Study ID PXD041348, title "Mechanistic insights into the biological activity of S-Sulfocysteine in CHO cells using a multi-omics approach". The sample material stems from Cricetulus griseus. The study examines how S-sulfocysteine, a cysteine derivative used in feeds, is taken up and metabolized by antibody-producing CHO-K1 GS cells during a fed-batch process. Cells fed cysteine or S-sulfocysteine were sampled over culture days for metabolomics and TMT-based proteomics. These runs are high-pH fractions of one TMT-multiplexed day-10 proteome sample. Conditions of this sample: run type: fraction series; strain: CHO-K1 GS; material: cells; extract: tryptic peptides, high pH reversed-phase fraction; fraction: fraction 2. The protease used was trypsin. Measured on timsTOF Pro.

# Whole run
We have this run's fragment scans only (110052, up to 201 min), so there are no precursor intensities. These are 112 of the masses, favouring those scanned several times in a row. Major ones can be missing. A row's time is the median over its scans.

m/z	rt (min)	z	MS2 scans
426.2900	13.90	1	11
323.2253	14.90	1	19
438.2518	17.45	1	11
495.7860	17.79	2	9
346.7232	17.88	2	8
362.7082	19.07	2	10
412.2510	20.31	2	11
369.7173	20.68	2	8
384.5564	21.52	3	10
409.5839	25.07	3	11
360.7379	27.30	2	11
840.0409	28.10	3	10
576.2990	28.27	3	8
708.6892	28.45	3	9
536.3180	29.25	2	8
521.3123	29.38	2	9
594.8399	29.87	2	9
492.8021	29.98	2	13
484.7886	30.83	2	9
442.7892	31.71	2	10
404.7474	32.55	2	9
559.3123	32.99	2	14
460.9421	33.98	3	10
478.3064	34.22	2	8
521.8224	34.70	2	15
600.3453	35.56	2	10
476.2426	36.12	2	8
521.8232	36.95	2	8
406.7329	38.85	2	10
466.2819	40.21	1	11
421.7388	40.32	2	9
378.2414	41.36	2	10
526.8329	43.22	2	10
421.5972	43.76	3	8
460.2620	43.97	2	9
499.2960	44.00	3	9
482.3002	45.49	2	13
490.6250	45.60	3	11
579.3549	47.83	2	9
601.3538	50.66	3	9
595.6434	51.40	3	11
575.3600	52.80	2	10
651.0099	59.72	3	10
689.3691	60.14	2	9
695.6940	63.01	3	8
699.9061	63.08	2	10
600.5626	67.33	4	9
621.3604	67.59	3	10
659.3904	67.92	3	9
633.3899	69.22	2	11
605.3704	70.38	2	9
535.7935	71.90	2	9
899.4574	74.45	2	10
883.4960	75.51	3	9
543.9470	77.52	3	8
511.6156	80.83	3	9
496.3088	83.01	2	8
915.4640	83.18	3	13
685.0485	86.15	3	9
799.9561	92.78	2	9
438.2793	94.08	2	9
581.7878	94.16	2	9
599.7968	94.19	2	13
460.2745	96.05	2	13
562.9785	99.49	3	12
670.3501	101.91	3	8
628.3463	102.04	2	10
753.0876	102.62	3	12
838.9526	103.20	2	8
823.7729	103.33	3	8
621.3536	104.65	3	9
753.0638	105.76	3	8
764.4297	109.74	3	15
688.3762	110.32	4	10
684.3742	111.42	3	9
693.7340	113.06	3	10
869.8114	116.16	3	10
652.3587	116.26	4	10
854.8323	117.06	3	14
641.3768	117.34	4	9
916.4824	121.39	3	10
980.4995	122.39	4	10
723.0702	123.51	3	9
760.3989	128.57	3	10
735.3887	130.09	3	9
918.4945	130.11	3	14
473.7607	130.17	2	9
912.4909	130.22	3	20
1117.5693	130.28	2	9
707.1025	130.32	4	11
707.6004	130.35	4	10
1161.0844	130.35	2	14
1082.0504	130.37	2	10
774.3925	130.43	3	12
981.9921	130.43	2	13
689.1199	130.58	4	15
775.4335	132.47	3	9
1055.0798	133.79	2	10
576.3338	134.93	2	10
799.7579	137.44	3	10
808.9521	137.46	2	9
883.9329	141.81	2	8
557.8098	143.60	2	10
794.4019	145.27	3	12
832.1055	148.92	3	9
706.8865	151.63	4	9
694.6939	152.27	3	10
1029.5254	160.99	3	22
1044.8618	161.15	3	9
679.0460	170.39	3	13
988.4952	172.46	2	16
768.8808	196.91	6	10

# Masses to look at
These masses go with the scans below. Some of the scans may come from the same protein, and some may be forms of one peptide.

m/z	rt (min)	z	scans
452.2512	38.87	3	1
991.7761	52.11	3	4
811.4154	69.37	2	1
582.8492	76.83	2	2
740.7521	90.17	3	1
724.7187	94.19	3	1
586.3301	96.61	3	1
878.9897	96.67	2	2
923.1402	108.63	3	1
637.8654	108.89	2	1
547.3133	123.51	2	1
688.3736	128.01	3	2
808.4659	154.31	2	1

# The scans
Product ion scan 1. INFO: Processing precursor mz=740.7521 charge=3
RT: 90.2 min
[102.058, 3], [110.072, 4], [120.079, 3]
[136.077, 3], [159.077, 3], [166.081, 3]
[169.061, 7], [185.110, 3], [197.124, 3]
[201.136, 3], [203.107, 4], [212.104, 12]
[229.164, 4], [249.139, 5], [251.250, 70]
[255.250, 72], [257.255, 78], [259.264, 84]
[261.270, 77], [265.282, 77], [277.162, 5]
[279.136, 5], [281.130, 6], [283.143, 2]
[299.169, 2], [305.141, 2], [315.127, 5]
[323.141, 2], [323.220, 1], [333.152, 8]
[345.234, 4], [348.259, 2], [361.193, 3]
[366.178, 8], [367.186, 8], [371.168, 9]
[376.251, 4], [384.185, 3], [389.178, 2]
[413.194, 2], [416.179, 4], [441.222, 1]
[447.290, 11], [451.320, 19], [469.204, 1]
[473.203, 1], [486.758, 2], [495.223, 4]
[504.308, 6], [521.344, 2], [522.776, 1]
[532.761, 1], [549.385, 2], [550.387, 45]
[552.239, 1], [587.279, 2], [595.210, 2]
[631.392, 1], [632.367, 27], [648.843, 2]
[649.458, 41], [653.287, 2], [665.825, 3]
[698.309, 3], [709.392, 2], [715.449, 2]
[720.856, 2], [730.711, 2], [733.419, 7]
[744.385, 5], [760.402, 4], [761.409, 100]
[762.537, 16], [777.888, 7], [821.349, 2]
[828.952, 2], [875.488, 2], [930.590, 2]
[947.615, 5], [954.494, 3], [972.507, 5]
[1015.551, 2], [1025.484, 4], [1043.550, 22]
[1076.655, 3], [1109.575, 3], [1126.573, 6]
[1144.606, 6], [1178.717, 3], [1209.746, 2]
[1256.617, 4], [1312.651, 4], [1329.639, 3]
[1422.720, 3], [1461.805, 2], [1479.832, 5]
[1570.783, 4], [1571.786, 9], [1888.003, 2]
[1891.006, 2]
Peptide matches:
1. [+304.2071]-AAGQEPNATEGQLVVK[+304.2071]: 0.99
Source protein: Retinol dehydrogenase 14 (Rdh14, A0A8C2N5B7)
Fragment matches: 451.320 [y1+], 550.387 [y2+], 649.458 [y3+], 762.537 [y4+], 947.615 [y6+], 1076.655 [y7+], 376.251 [b1+], 447.290 [b2+], 504.308 [b3+], 632.367 [b4+], 761.409 [b5+], 972.507 [b7+], 1043.550 [b8+], 1144.606 [b9+], 1571.786 [b13+], 930.590 [y6-NH3+], 744.385 [b5-NH3+], 954.494 [b7-H2O+], 1126.573 [b9-H2O+], 1256.617 [b10-NH3+], 1312.651 [b11-H2O+], 348.259 [a1+], 733.419 [a5+], 1015.551 [a8+], 299.169 [internal GQL], 315.127 [internal GQE], 384.185 [internal PNAT], 416.179 [internal NATE], 469.204 [internal QEPN]

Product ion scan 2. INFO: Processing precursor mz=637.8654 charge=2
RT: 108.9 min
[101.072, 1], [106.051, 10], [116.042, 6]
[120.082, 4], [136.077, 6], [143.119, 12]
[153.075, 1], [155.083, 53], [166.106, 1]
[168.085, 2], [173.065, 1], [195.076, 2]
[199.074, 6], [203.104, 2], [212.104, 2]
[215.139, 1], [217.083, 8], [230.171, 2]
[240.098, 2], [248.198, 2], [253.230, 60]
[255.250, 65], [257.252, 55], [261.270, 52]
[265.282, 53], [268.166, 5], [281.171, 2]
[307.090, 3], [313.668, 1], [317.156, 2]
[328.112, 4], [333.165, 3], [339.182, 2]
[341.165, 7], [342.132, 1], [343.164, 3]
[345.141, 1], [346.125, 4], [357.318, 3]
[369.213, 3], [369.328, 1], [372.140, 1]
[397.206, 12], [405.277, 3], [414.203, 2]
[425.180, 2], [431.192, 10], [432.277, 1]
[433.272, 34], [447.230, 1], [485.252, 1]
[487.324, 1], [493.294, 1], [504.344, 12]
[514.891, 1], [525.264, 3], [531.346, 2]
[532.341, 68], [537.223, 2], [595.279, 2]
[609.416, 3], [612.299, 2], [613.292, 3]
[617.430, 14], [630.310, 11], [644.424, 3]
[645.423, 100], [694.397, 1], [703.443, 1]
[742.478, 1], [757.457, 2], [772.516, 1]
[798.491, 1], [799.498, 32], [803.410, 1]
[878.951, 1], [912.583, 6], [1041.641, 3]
Peptide matches:
1. [+304.2071]-QVIPGLEQS: 0.99
Source protein: peptidylprolyl isomerase (Fkbp11, A0A9J7FAH4)
Fragment matches: 106.051 [y1+], 630.310 [y6+], 433.272 [b1+], 532.341 [b2+], 645.423 [b3+], 742.478 [b4+], 799.498 [b5+], 912.583 [b6+], 217.083 [y2-NH3+], 345.141 [y3-H2O+], 346.125 [y3-NH3+], 612.299 [y6-H2O+], 405.277 [a1+], 504.344 [a2+], 617.430 [a3+], 268.166 [internal IPG], 397.206 [internal PGLE], 525.264 [internal PGLEQ], 101.072 [Imm-Q]

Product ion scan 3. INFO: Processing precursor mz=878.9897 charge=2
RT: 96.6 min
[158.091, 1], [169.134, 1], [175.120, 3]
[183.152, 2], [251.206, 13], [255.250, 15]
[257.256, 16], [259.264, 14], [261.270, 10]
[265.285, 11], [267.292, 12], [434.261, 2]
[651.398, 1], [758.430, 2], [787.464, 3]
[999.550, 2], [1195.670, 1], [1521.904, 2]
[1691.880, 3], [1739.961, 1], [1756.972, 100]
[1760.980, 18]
Peptide matches:
1. [+304.2071]-EQPVPDSTTLPLR: 0.90
Source protein: Bromodomain-containing protein 4-like (LOC113832785, A0A9J7EYU5)
Fragment matches: 175.120 [y1+], 787.464 [y7+], 999.550 [y9+], 1195.670 [y11+], 434.261 [b1+], 758.430 [b4+], 158.091 [y1-NH3+], 1756.972 [parent+]

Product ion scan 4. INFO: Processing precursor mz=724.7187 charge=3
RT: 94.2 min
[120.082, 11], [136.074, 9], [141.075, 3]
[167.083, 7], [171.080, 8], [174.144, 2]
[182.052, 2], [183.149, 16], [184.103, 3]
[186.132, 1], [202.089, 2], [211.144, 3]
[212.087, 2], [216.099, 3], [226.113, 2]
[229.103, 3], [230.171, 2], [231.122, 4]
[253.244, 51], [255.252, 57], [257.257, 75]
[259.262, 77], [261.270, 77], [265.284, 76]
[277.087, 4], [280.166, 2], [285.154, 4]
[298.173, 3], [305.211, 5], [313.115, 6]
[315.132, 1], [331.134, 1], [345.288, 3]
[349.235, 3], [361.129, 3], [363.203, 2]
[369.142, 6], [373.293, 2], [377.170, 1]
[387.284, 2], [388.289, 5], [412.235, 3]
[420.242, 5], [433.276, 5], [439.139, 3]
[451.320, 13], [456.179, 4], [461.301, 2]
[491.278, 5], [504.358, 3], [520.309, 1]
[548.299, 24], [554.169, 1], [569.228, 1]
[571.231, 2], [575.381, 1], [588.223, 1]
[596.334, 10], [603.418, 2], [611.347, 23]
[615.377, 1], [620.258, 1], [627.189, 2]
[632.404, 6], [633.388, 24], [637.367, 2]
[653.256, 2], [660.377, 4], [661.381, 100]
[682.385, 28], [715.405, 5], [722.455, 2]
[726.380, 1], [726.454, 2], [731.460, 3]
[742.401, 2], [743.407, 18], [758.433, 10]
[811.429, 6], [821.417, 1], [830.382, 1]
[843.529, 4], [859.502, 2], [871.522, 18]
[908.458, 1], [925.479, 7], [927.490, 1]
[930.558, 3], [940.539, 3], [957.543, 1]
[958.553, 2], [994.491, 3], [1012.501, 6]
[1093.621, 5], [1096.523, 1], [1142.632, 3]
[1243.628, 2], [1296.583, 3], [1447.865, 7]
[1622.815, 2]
Peptide matches:
1. [+304.2071]-DAGLPLSTTSNEAC[+57.0215]K[+304.2071]: 0.99
Source protein: Tetratricopeptide repeat protein 38 (Ttc38, G3IF71)
Fragment matches: 451.320 [y1+], 611.347 [y2+], 682.385 [y3+], 811.429 [y4+], 925.479 [y5+], 1012.501 [y6+], 420.242 [b1+], 491.278 [b2+], 548.299 [b3+], 661.381 [b4+], 758.433 [b5+], 871.522 [b6+], 958.553 [b7+], 908.458 [y5-NH3+], 994.491 [y6-H2O+], 1096.523 [y7-NH3+], 940.539 [b7-H2O+], 1142.632 [b9-H2O+], 520.309 [a3+], 633.388 [a4+], 843.529 [a6+], 930.558 [a7+], 280.166 [internal PLS-H2O], 298.173 [internal PLS], 315.132 [internal NEA]

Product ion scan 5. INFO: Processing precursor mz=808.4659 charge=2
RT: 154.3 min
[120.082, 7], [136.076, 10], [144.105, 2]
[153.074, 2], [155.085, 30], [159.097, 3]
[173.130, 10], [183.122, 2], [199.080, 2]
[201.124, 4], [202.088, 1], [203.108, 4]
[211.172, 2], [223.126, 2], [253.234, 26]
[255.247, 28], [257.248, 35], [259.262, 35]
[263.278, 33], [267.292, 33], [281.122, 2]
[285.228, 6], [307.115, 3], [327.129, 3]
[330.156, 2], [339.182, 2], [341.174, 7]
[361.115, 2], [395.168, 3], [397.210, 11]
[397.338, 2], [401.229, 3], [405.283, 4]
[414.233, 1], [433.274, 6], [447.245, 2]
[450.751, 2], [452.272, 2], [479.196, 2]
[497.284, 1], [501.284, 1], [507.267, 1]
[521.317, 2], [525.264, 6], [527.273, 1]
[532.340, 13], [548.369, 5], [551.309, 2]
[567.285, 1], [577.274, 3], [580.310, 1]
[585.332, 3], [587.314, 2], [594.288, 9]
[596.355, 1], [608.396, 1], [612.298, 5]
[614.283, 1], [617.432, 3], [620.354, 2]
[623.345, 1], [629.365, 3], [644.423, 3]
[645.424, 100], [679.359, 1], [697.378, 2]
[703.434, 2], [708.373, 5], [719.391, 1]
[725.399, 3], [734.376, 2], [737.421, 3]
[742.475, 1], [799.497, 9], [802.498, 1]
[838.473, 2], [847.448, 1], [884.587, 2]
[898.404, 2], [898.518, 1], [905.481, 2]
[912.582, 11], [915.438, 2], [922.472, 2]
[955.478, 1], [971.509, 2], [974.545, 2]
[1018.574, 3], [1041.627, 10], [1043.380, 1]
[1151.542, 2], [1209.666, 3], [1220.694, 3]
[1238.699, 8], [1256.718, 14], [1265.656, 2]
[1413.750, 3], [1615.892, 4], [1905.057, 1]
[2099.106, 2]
Relative to scan 2, the neutral mass is about 341.20 Da heavier. Shared peaks include scan 2's b1+, b2+, b3+, b4+, b5+ and b6+. Shifted by that mass: that scan's y1+ to 447.245 (y4+ here), y6+ to 971.509 (y9+ here).
Peptide matches:
1. [+304.2071]-QVIPGLEQSLLD: 0.99
Source protein: peptidylprolyl isomerase (Fkbp11, A0A9J7FAH4)
Fragment matches: 447.245 [y4+], 971.509 [y9+], 433.274 [b1+], 532.340 [b2+], 645.424 [b3+], 742.475 [b4+], 799.497 [b5+], 912.582 [b6+], 1041.627 [b7+], 1256.718 [b9+], 1238.699 [b9-H2O+], 405.283 [a1+], 617.432 [a3+], 884.587 [a6+], 397.210 [internal PGLE], 525.264 [internal PGLEQ], 612.298 [internal PGLEQS]

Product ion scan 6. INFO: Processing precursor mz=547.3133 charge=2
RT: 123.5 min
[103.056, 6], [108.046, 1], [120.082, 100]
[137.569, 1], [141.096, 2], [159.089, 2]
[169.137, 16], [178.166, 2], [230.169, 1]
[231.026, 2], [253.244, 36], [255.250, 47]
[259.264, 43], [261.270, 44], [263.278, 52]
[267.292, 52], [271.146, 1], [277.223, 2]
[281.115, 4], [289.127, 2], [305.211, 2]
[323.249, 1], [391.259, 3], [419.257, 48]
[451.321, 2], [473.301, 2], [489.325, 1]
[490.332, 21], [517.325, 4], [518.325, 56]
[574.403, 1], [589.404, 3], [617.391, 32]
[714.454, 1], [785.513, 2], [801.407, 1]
Peptide matches: no peptide assigned

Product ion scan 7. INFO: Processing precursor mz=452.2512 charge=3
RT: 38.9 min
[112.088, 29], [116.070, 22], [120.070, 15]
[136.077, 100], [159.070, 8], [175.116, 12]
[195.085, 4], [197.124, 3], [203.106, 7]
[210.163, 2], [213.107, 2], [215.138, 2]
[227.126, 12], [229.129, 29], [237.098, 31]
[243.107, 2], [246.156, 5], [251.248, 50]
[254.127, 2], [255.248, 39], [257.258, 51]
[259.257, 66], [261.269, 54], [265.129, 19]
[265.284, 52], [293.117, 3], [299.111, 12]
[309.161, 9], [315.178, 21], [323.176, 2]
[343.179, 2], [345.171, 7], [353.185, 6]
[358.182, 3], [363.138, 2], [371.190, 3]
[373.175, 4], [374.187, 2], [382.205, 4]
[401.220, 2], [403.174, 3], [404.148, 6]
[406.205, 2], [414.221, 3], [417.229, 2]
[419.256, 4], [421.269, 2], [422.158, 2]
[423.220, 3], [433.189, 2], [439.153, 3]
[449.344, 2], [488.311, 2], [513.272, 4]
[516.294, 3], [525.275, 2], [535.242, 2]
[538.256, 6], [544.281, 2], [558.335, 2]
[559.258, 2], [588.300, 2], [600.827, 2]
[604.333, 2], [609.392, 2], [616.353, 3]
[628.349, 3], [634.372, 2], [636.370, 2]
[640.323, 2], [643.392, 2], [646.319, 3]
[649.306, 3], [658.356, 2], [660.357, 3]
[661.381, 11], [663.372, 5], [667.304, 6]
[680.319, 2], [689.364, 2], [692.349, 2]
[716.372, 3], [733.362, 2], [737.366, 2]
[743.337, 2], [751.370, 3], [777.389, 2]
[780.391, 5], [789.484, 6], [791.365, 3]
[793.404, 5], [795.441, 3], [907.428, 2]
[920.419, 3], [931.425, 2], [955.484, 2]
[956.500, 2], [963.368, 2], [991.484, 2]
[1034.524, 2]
Peptide matches:
1. [+304.2071]-NRLEYEAR: 0.98
Source protein: Ethanolamine-phosphate cytidylyltransferase (H671_7g18351, A0A061HY16)
Fragment matches: 175.116 [y1+], 246.156 [y2+], 538.256 [y4+], 667.304 [y5+], 780.391 [y6+], 419.256 [b1+], 229.129 [y2-NH3+], 649.306 [y5-H2O+], 558.335 [b2-NH3+], 422.158 [internal EYE], 535.242 [internal LEYE], 112.088 [Imm-R-NH3], 136.077 [Imm-Y]

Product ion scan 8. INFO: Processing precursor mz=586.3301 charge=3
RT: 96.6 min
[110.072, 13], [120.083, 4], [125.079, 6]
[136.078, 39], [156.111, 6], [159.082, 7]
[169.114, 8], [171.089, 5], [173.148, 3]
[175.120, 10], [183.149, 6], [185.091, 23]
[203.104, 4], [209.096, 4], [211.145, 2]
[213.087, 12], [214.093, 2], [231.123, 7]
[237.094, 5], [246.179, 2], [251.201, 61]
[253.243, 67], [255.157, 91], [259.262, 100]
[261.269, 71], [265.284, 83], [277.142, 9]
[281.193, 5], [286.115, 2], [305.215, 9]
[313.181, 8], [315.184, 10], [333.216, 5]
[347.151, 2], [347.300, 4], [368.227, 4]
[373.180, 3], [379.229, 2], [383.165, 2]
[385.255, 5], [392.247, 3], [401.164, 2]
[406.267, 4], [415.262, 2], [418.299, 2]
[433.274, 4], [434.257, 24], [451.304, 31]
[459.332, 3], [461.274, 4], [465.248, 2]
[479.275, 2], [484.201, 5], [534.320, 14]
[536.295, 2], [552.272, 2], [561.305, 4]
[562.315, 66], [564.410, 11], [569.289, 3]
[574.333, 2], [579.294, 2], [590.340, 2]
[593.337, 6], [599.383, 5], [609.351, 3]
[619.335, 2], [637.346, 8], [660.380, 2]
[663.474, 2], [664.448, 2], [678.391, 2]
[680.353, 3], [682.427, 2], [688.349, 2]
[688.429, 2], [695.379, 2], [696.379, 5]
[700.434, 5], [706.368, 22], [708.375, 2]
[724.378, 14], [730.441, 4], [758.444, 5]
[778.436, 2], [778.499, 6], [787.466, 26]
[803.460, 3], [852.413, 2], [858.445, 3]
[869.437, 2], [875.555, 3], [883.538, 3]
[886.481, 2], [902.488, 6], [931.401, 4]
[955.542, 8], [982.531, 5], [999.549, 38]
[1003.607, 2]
Same neutral mass as scan 3, in a different charge state and at about the same time. Recurring here: that scan's b1+, b4+, y1+, y7+ and y9+.
Peptide matches:
1. [+304.2071]-EQPVPDSTTLPLR: 0.99
Source protein: Bromodomain-containing protein 4-like (LOC113832785, A0A9J7EYU5)
Fragment matches: 175.120 [y1+], 385.255 [y3+], 599.383 [y5+], 700.434 [y6+], 787.466 [y7+], 902.488 [y8+], 999.549 [y9+], 434.257 [b1+], 562.315 [b2+], 758.444 [b4+], 368.227 [y3-NH3+], 682.427 [y6-H2O+], 982.531 [y9-NH3+], 406.267 [a1+], 534.320 [a2+], 730.441 [a4+], 305.215 [intact tag]

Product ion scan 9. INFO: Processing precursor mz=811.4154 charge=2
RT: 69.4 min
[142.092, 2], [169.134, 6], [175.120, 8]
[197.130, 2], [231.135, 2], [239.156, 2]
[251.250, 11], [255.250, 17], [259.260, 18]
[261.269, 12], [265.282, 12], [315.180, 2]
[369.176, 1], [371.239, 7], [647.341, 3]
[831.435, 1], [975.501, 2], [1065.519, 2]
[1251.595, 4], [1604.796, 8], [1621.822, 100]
Peptide matches:
1. [+304.2071]-NNNPSFSADPVR: 0.90
Source protein: Bromodomain-containing protein 4-like (LOC113832785, A0A9J7EYU5)
Fragment matches: 175.120 [y1+], 371.239 [y3+], 975.501 [y9+], 647.341 [b3+], 831.435 [b5+], 1065.519 [b7+], 1251.595 [b9+], 1621.822 [parent+]

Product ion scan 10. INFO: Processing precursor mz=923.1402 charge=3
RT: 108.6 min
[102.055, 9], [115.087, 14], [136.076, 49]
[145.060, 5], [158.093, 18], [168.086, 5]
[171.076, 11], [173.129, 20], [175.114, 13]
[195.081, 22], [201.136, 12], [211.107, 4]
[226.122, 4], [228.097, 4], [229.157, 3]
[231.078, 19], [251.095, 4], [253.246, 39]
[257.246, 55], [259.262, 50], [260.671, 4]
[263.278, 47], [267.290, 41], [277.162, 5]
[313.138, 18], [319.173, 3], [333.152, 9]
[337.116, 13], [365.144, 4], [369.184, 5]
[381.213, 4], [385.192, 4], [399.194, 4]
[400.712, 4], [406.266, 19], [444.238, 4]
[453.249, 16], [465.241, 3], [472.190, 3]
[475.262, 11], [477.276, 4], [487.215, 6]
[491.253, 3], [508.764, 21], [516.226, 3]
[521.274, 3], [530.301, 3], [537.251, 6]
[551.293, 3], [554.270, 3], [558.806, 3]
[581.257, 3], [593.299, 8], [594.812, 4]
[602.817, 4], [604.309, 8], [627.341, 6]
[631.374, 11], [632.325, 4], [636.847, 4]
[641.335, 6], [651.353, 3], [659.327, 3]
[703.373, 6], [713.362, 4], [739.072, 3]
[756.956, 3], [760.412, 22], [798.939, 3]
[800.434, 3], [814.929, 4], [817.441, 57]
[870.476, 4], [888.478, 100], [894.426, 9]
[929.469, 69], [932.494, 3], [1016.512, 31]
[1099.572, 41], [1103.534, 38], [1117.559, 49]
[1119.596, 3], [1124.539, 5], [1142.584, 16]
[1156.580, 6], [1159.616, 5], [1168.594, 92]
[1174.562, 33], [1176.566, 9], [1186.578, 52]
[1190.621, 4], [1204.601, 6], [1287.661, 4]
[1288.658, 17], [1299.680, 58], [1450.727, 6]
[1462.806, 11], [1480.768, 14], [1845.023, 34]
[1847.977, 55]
Peptide matches:
1. [+304.2071]-TPQEGAQTSIYLASSPEVEGVSGR: 0.99
Source protein: Retinol dehydrogenase 14 (Rdh14, A0A8C2N5B7)
Fragment matches: 319.173 [y3+], 475.262 [y5+], 604.309 [y6+], 703.373 [y7+], 929.469 [y9+], 465.241 [y9++], 1016.512 [y10+], 508.764 [y10++], 1103.534 [y11+], 1174.562 [y12+], 1287.661 [y13+], 1450.727 [y14+], 406.266 [b1+], 631.374 [b3+], 760.412 [b4+], 817.441 [b5+], 888.478 [b6+], 1117.559 [b8+], 1204.601 [b9+], 1480.768 [b11+], 158.093 [y1-NH3+], 1156.580 [y12-H2O+], 1124.539 [y22-NH3++], 870.476 [b6-H2O+], 1099.572 [b8-H2O+], 1299.680 [b10-H2O+], 145.060 [internal SG], 102.055 [Imm-E], 136.076 [Imm-Y]

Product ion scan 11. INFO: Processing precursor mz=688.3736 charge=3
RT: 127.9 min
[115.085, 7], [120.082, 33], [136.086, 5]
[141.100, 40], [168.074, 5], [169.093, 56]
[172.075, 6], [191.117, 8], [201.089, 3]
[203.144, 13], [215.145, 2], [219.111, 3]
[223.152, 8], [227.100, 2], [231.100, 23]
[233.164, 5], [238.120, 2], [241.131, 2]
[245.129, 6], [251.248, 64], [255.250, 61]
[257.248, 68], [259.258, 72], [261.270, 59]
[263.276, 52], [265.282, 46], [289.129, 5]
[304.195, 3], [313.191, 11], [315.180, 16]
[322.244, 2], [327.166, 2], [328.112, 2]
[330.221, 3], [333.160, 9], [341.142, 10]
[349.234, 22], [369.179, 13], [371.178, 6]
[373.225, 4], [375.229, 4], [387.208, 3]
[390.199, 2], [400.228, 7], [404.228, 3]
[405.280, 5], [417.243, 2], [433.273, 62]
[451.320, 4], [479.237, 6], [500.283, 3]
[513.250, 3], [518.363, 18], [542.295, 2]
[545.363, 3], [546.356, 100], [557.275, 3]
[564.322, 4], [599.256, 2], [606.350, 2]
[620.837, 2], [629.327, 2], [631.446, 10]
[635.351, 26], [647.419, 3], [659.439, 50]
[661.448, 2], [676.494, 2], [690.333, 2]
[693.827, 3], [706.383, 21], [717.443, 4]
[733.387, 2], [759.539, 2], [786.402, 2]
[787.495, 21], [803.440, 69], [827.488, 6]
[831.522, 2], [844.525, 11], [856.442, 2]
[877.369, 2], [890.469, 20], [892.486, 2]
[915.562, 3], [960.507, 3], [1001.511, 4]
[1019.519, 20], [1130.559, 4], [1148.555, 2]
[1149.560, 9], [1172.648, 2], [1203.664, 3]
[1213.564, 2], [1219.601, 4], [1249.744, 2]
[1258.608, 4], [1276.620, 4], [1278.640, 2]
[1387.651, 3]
Peptide matches:
1. [+304.2071]-QIIQGAEESPAAFLER: 0.99
Source protein: Bromodomain-containing protein 4-like (LOC113832785, A0A9J7EYU5)
Fragment matches: 417.243 [y3+], 564.322 [y4+], 635.351 [y5+], 706.383 [y6+], 803.440 [y7+], 890.469 [y8+], 1019.519 [y9+], 1148.555 [y10+], 1219.601 [y11+], 1276.620 [y12+], 433.273 [b1+], 546.356 [b2+], 659.439 [b3+], 787.495 [b4+], 844.525 [b5+], 915.562 [b6+], 786.402 [y7-NH3+], 1001.511 [y9-H2O+], 1130.559 [y10-H2O+], 1258.608 [y12-H2O+], 1387.651 [y13-NH3+], 693.827 [y13-H2O++], 827.488 [b5-NH3+], 405.280 [a1+], 518.363 [a2+], 631.446 [a3+], 327.166 [internal SPAA], 390.199 [internal FLE], 500.283 [internal PAAFL], 629.327 [internal PAAFLE], 120.082 [Imm-F]

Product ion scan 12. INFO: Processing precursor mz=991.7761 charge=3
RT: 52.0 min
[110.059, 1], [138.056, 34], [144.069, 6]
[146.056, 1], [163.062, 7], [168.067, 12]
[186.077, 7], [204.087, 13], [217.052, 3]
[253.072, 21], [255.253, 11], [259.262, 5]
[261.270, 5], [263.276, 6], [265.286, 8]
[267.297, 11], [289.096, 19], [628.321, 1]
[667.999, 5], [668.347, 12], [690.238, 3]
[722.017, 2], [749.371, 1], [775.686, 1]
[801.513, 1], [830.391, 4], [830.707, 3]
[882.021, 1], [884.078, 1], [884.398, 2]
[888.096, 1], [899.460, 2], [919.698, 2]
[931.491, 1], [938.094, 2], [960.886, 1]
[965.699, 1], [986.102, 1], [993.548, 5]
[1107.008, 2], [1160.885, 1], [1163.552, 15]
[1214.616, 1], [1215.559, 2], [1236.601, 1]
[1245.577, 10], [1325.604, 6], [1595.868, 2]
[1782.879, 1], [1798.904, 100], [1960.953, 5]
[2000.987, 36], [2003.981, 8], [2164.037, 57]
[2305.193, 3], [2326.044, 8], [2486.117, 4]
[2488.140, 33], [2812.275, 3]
Peptide matches: unidentified

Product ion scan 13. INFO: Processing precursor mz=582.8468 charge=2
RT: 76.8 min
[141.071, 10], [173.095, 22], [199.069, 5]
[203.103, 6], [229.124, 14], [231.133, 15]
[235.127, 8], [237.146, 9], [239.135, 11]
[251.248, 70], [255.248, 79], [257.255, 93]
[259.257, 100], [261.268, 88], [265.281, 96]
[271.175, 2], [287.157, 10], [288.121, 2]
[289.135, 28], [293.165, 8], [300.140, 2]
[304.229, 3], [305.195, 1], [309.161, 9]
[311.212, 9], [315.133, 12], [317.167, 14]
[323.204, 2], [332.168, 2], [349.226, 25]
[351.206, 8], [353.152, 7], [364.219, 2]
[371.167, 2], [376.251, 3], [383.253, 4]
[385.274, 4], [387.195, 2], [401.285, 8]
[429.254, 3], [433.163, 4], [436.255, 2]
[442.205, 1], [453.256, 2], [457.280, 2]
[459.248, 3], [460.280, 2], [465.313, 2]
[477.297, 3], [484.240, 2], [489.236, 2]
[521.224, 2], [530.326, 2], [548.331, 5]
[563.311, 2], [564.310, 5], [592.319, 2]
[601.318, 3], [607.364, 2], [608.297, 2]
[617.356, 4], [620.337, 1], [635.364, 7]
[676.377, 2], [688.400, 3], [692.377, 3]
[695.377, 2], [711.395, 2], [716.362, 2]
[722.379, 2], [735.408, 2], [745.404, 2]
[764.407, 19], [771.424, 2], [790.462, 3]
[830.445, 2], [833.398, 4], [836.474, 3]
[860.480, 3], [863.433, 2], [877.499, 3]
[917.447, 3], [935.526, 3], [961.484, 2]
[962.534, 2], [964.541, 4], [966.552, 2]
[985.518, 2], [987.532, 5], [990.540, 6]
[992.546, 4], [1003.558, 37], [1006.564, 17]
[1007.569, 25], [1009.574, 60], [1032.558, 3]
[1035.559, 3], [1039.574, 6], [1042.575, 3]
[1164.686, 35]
Peptide matches:
1. [+304.2071]-ATASELLR: 0.90
Source protein: Retinol dehydrogenase 14 (Rdh14, A0A8C2N5B7)
Fragment matches: 401.285 [y3+], 530.326 [y4+], 617.356 [y5+], 688.400 [y6+], 376.251 [b1+], 477.297 [b2+], 548.331 [b3+], 635.364 [b4+], 764.407 [b5+], 877.499 [b6+], 271.175 [y2-NH3+], 771.424 [y7-H2O+], 1164.686 [parent+]

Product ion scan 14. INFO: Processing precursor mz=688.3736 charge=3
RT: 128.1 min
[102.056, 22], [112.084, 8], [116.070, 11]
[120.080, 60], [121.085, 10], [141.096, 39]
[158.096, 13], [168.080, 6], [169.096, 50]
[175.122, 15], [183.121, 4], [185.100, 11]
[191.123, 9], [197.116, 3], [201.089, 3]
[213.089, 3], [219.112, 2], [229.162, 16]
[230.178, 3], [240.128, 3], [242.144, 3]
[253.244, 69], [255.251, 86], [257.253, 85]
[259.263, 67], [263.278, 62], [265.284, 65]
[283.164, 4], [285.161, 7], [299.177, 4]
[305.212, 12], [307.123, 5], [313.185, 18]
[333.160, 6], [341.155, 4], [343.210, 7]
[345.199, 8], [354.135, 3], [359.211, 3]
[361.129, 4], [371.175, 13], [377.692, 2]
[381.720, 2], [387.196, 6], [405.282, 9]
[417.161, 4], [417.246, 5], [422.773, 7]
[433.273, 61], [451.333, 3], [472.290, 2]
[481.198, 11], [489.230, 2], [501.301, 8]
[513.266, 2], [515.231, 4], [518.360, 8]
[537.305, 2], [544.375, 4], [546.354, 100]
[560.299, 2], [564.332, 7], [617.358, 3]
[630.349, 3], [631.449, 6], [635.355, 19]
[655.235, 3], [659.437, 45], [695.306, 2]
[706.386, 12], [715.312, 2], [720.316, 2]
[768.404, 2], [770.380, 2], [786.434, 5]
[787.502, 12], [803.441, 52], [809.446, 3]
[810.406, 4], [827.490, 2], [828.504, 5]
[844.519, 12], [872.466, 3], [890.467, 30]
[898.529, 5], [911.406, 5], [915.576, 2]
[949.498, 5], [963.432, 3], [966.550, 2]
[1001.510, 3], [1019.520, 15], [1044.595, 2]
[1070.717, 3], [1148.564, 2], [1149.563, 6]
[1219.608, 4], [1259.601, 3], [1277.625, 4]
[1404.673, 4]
The same precursor as scan 11 and at about the same time. Shared peaks include that scan's y3+, y5+, y6+, y7+, y8+, y9+, y10+ and y11+.
Peptide matches:
1. [+304.2071]-QIIQGAEESPAAFLER: 0.99
Source protein: Bromodomain-containing protein 4-like (LOC113832785, A0A9J7EYU5)
Fragment matches: 175.122 [y1+], 417.246 [y3+], 635.355 [y5+], 706.386 [y6+], 803.441 [y7+], 890.467 [y8+], 1019.520 [y9+], 1148.564 [y10+], 1219.608 [y11+], 1404.673 [y13+], 433.273 [b1+], 546.354 [b2+], 659.437 [b3+], 787.502 [b4+], 844.519 [b5+], 915.576 [b6+], 1044.595 [b7+], 872.466 [y8-H2O+], 1001.510 [y9-H2O+], 1259.601 [y12-NH3+], 827.490 [b5-NH3+], 898.529 [b6-NH3+], 405.282 [a1+], 518.360 [a2+], 631.449 [a3+], 417.161 [internal AEES], 102.056 [Imm-E], 120.080 [Imm-F], 305.212 [intact tag], 121.085 [Imm-F isotope]

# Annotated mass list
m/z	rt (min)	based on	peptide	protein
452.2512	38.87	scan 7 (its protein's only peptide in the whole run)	[+304.2071]-NRLEYEAR	Ethanolamine-phosphate cytidylyltransferase (A0A061HY16) (rests on one peptide)
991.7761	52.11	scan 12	unlabelled	-
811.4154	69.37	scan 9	[+304.2071]-NNNPSFSADPVR	Bromodomain-containing protein 4-like (A0A9J7EYU5)
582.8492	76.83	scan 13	[+304.2071]-ATASELLR	Rdh14
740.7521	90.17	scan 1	[+304.2071]-AAGQEPNATEGQLVVK[+304.2071]	Rdh14
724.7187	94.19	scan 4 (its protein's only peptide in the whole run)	[+304.2071]-DAGLPLSTTSNEAC[+57.0215]K[+304.2071]	Ttc38 (rests on one peptide)
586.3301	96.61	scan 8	[+304.2071]-EQPVPDSTTLPLR	Bromodomain-containing protein 4-like (A0A9J7EYU5)
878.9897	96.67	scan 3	[+304.2071]-EQPVPDSTTLPLR	Bromodomain-containing protein 4-like (A0A9J7EYU5)
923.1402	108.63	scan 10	[+304.2071]-TPQEGAQTSIYLASSPEVEGVSGR	Rdh14
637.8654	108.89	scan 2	[+304.2071]-QVIPGLEQS	Fkbp11
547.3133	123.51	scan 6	unlabelled	-
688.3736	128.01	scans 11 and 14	[+304.2071]-QIIQGAEESPAAFLER	Bromodomain-containing protein 4-like (A0A9J7EYU5)
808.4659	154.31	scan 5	[+304.2071]-QVIPGLEQSLLD	Fkbp11

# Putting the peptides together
- Scans 1, 10 and 13: 3 peptides of Retinol dehydrogenase 14 (Rdh14, A0A8C2N5B7). These scans cover residues 59-66, 95-110 and 276-299 of its 334 residues.
- Scans 2 and 5: 2 peptides of peptidylprolyl isomerase (Fkbp11, A0A9J7FAH4). These scans cover residues 91-102 of its 221 residues.
- Scans 3, 8, 9, 11 and 14: 3 peptides of Bromodomain-containing protein 4-like (LOC113832785, A0A9J7EYU5). These scans cover residues 284-296, 318-329 and 434-449 of its 616 residues.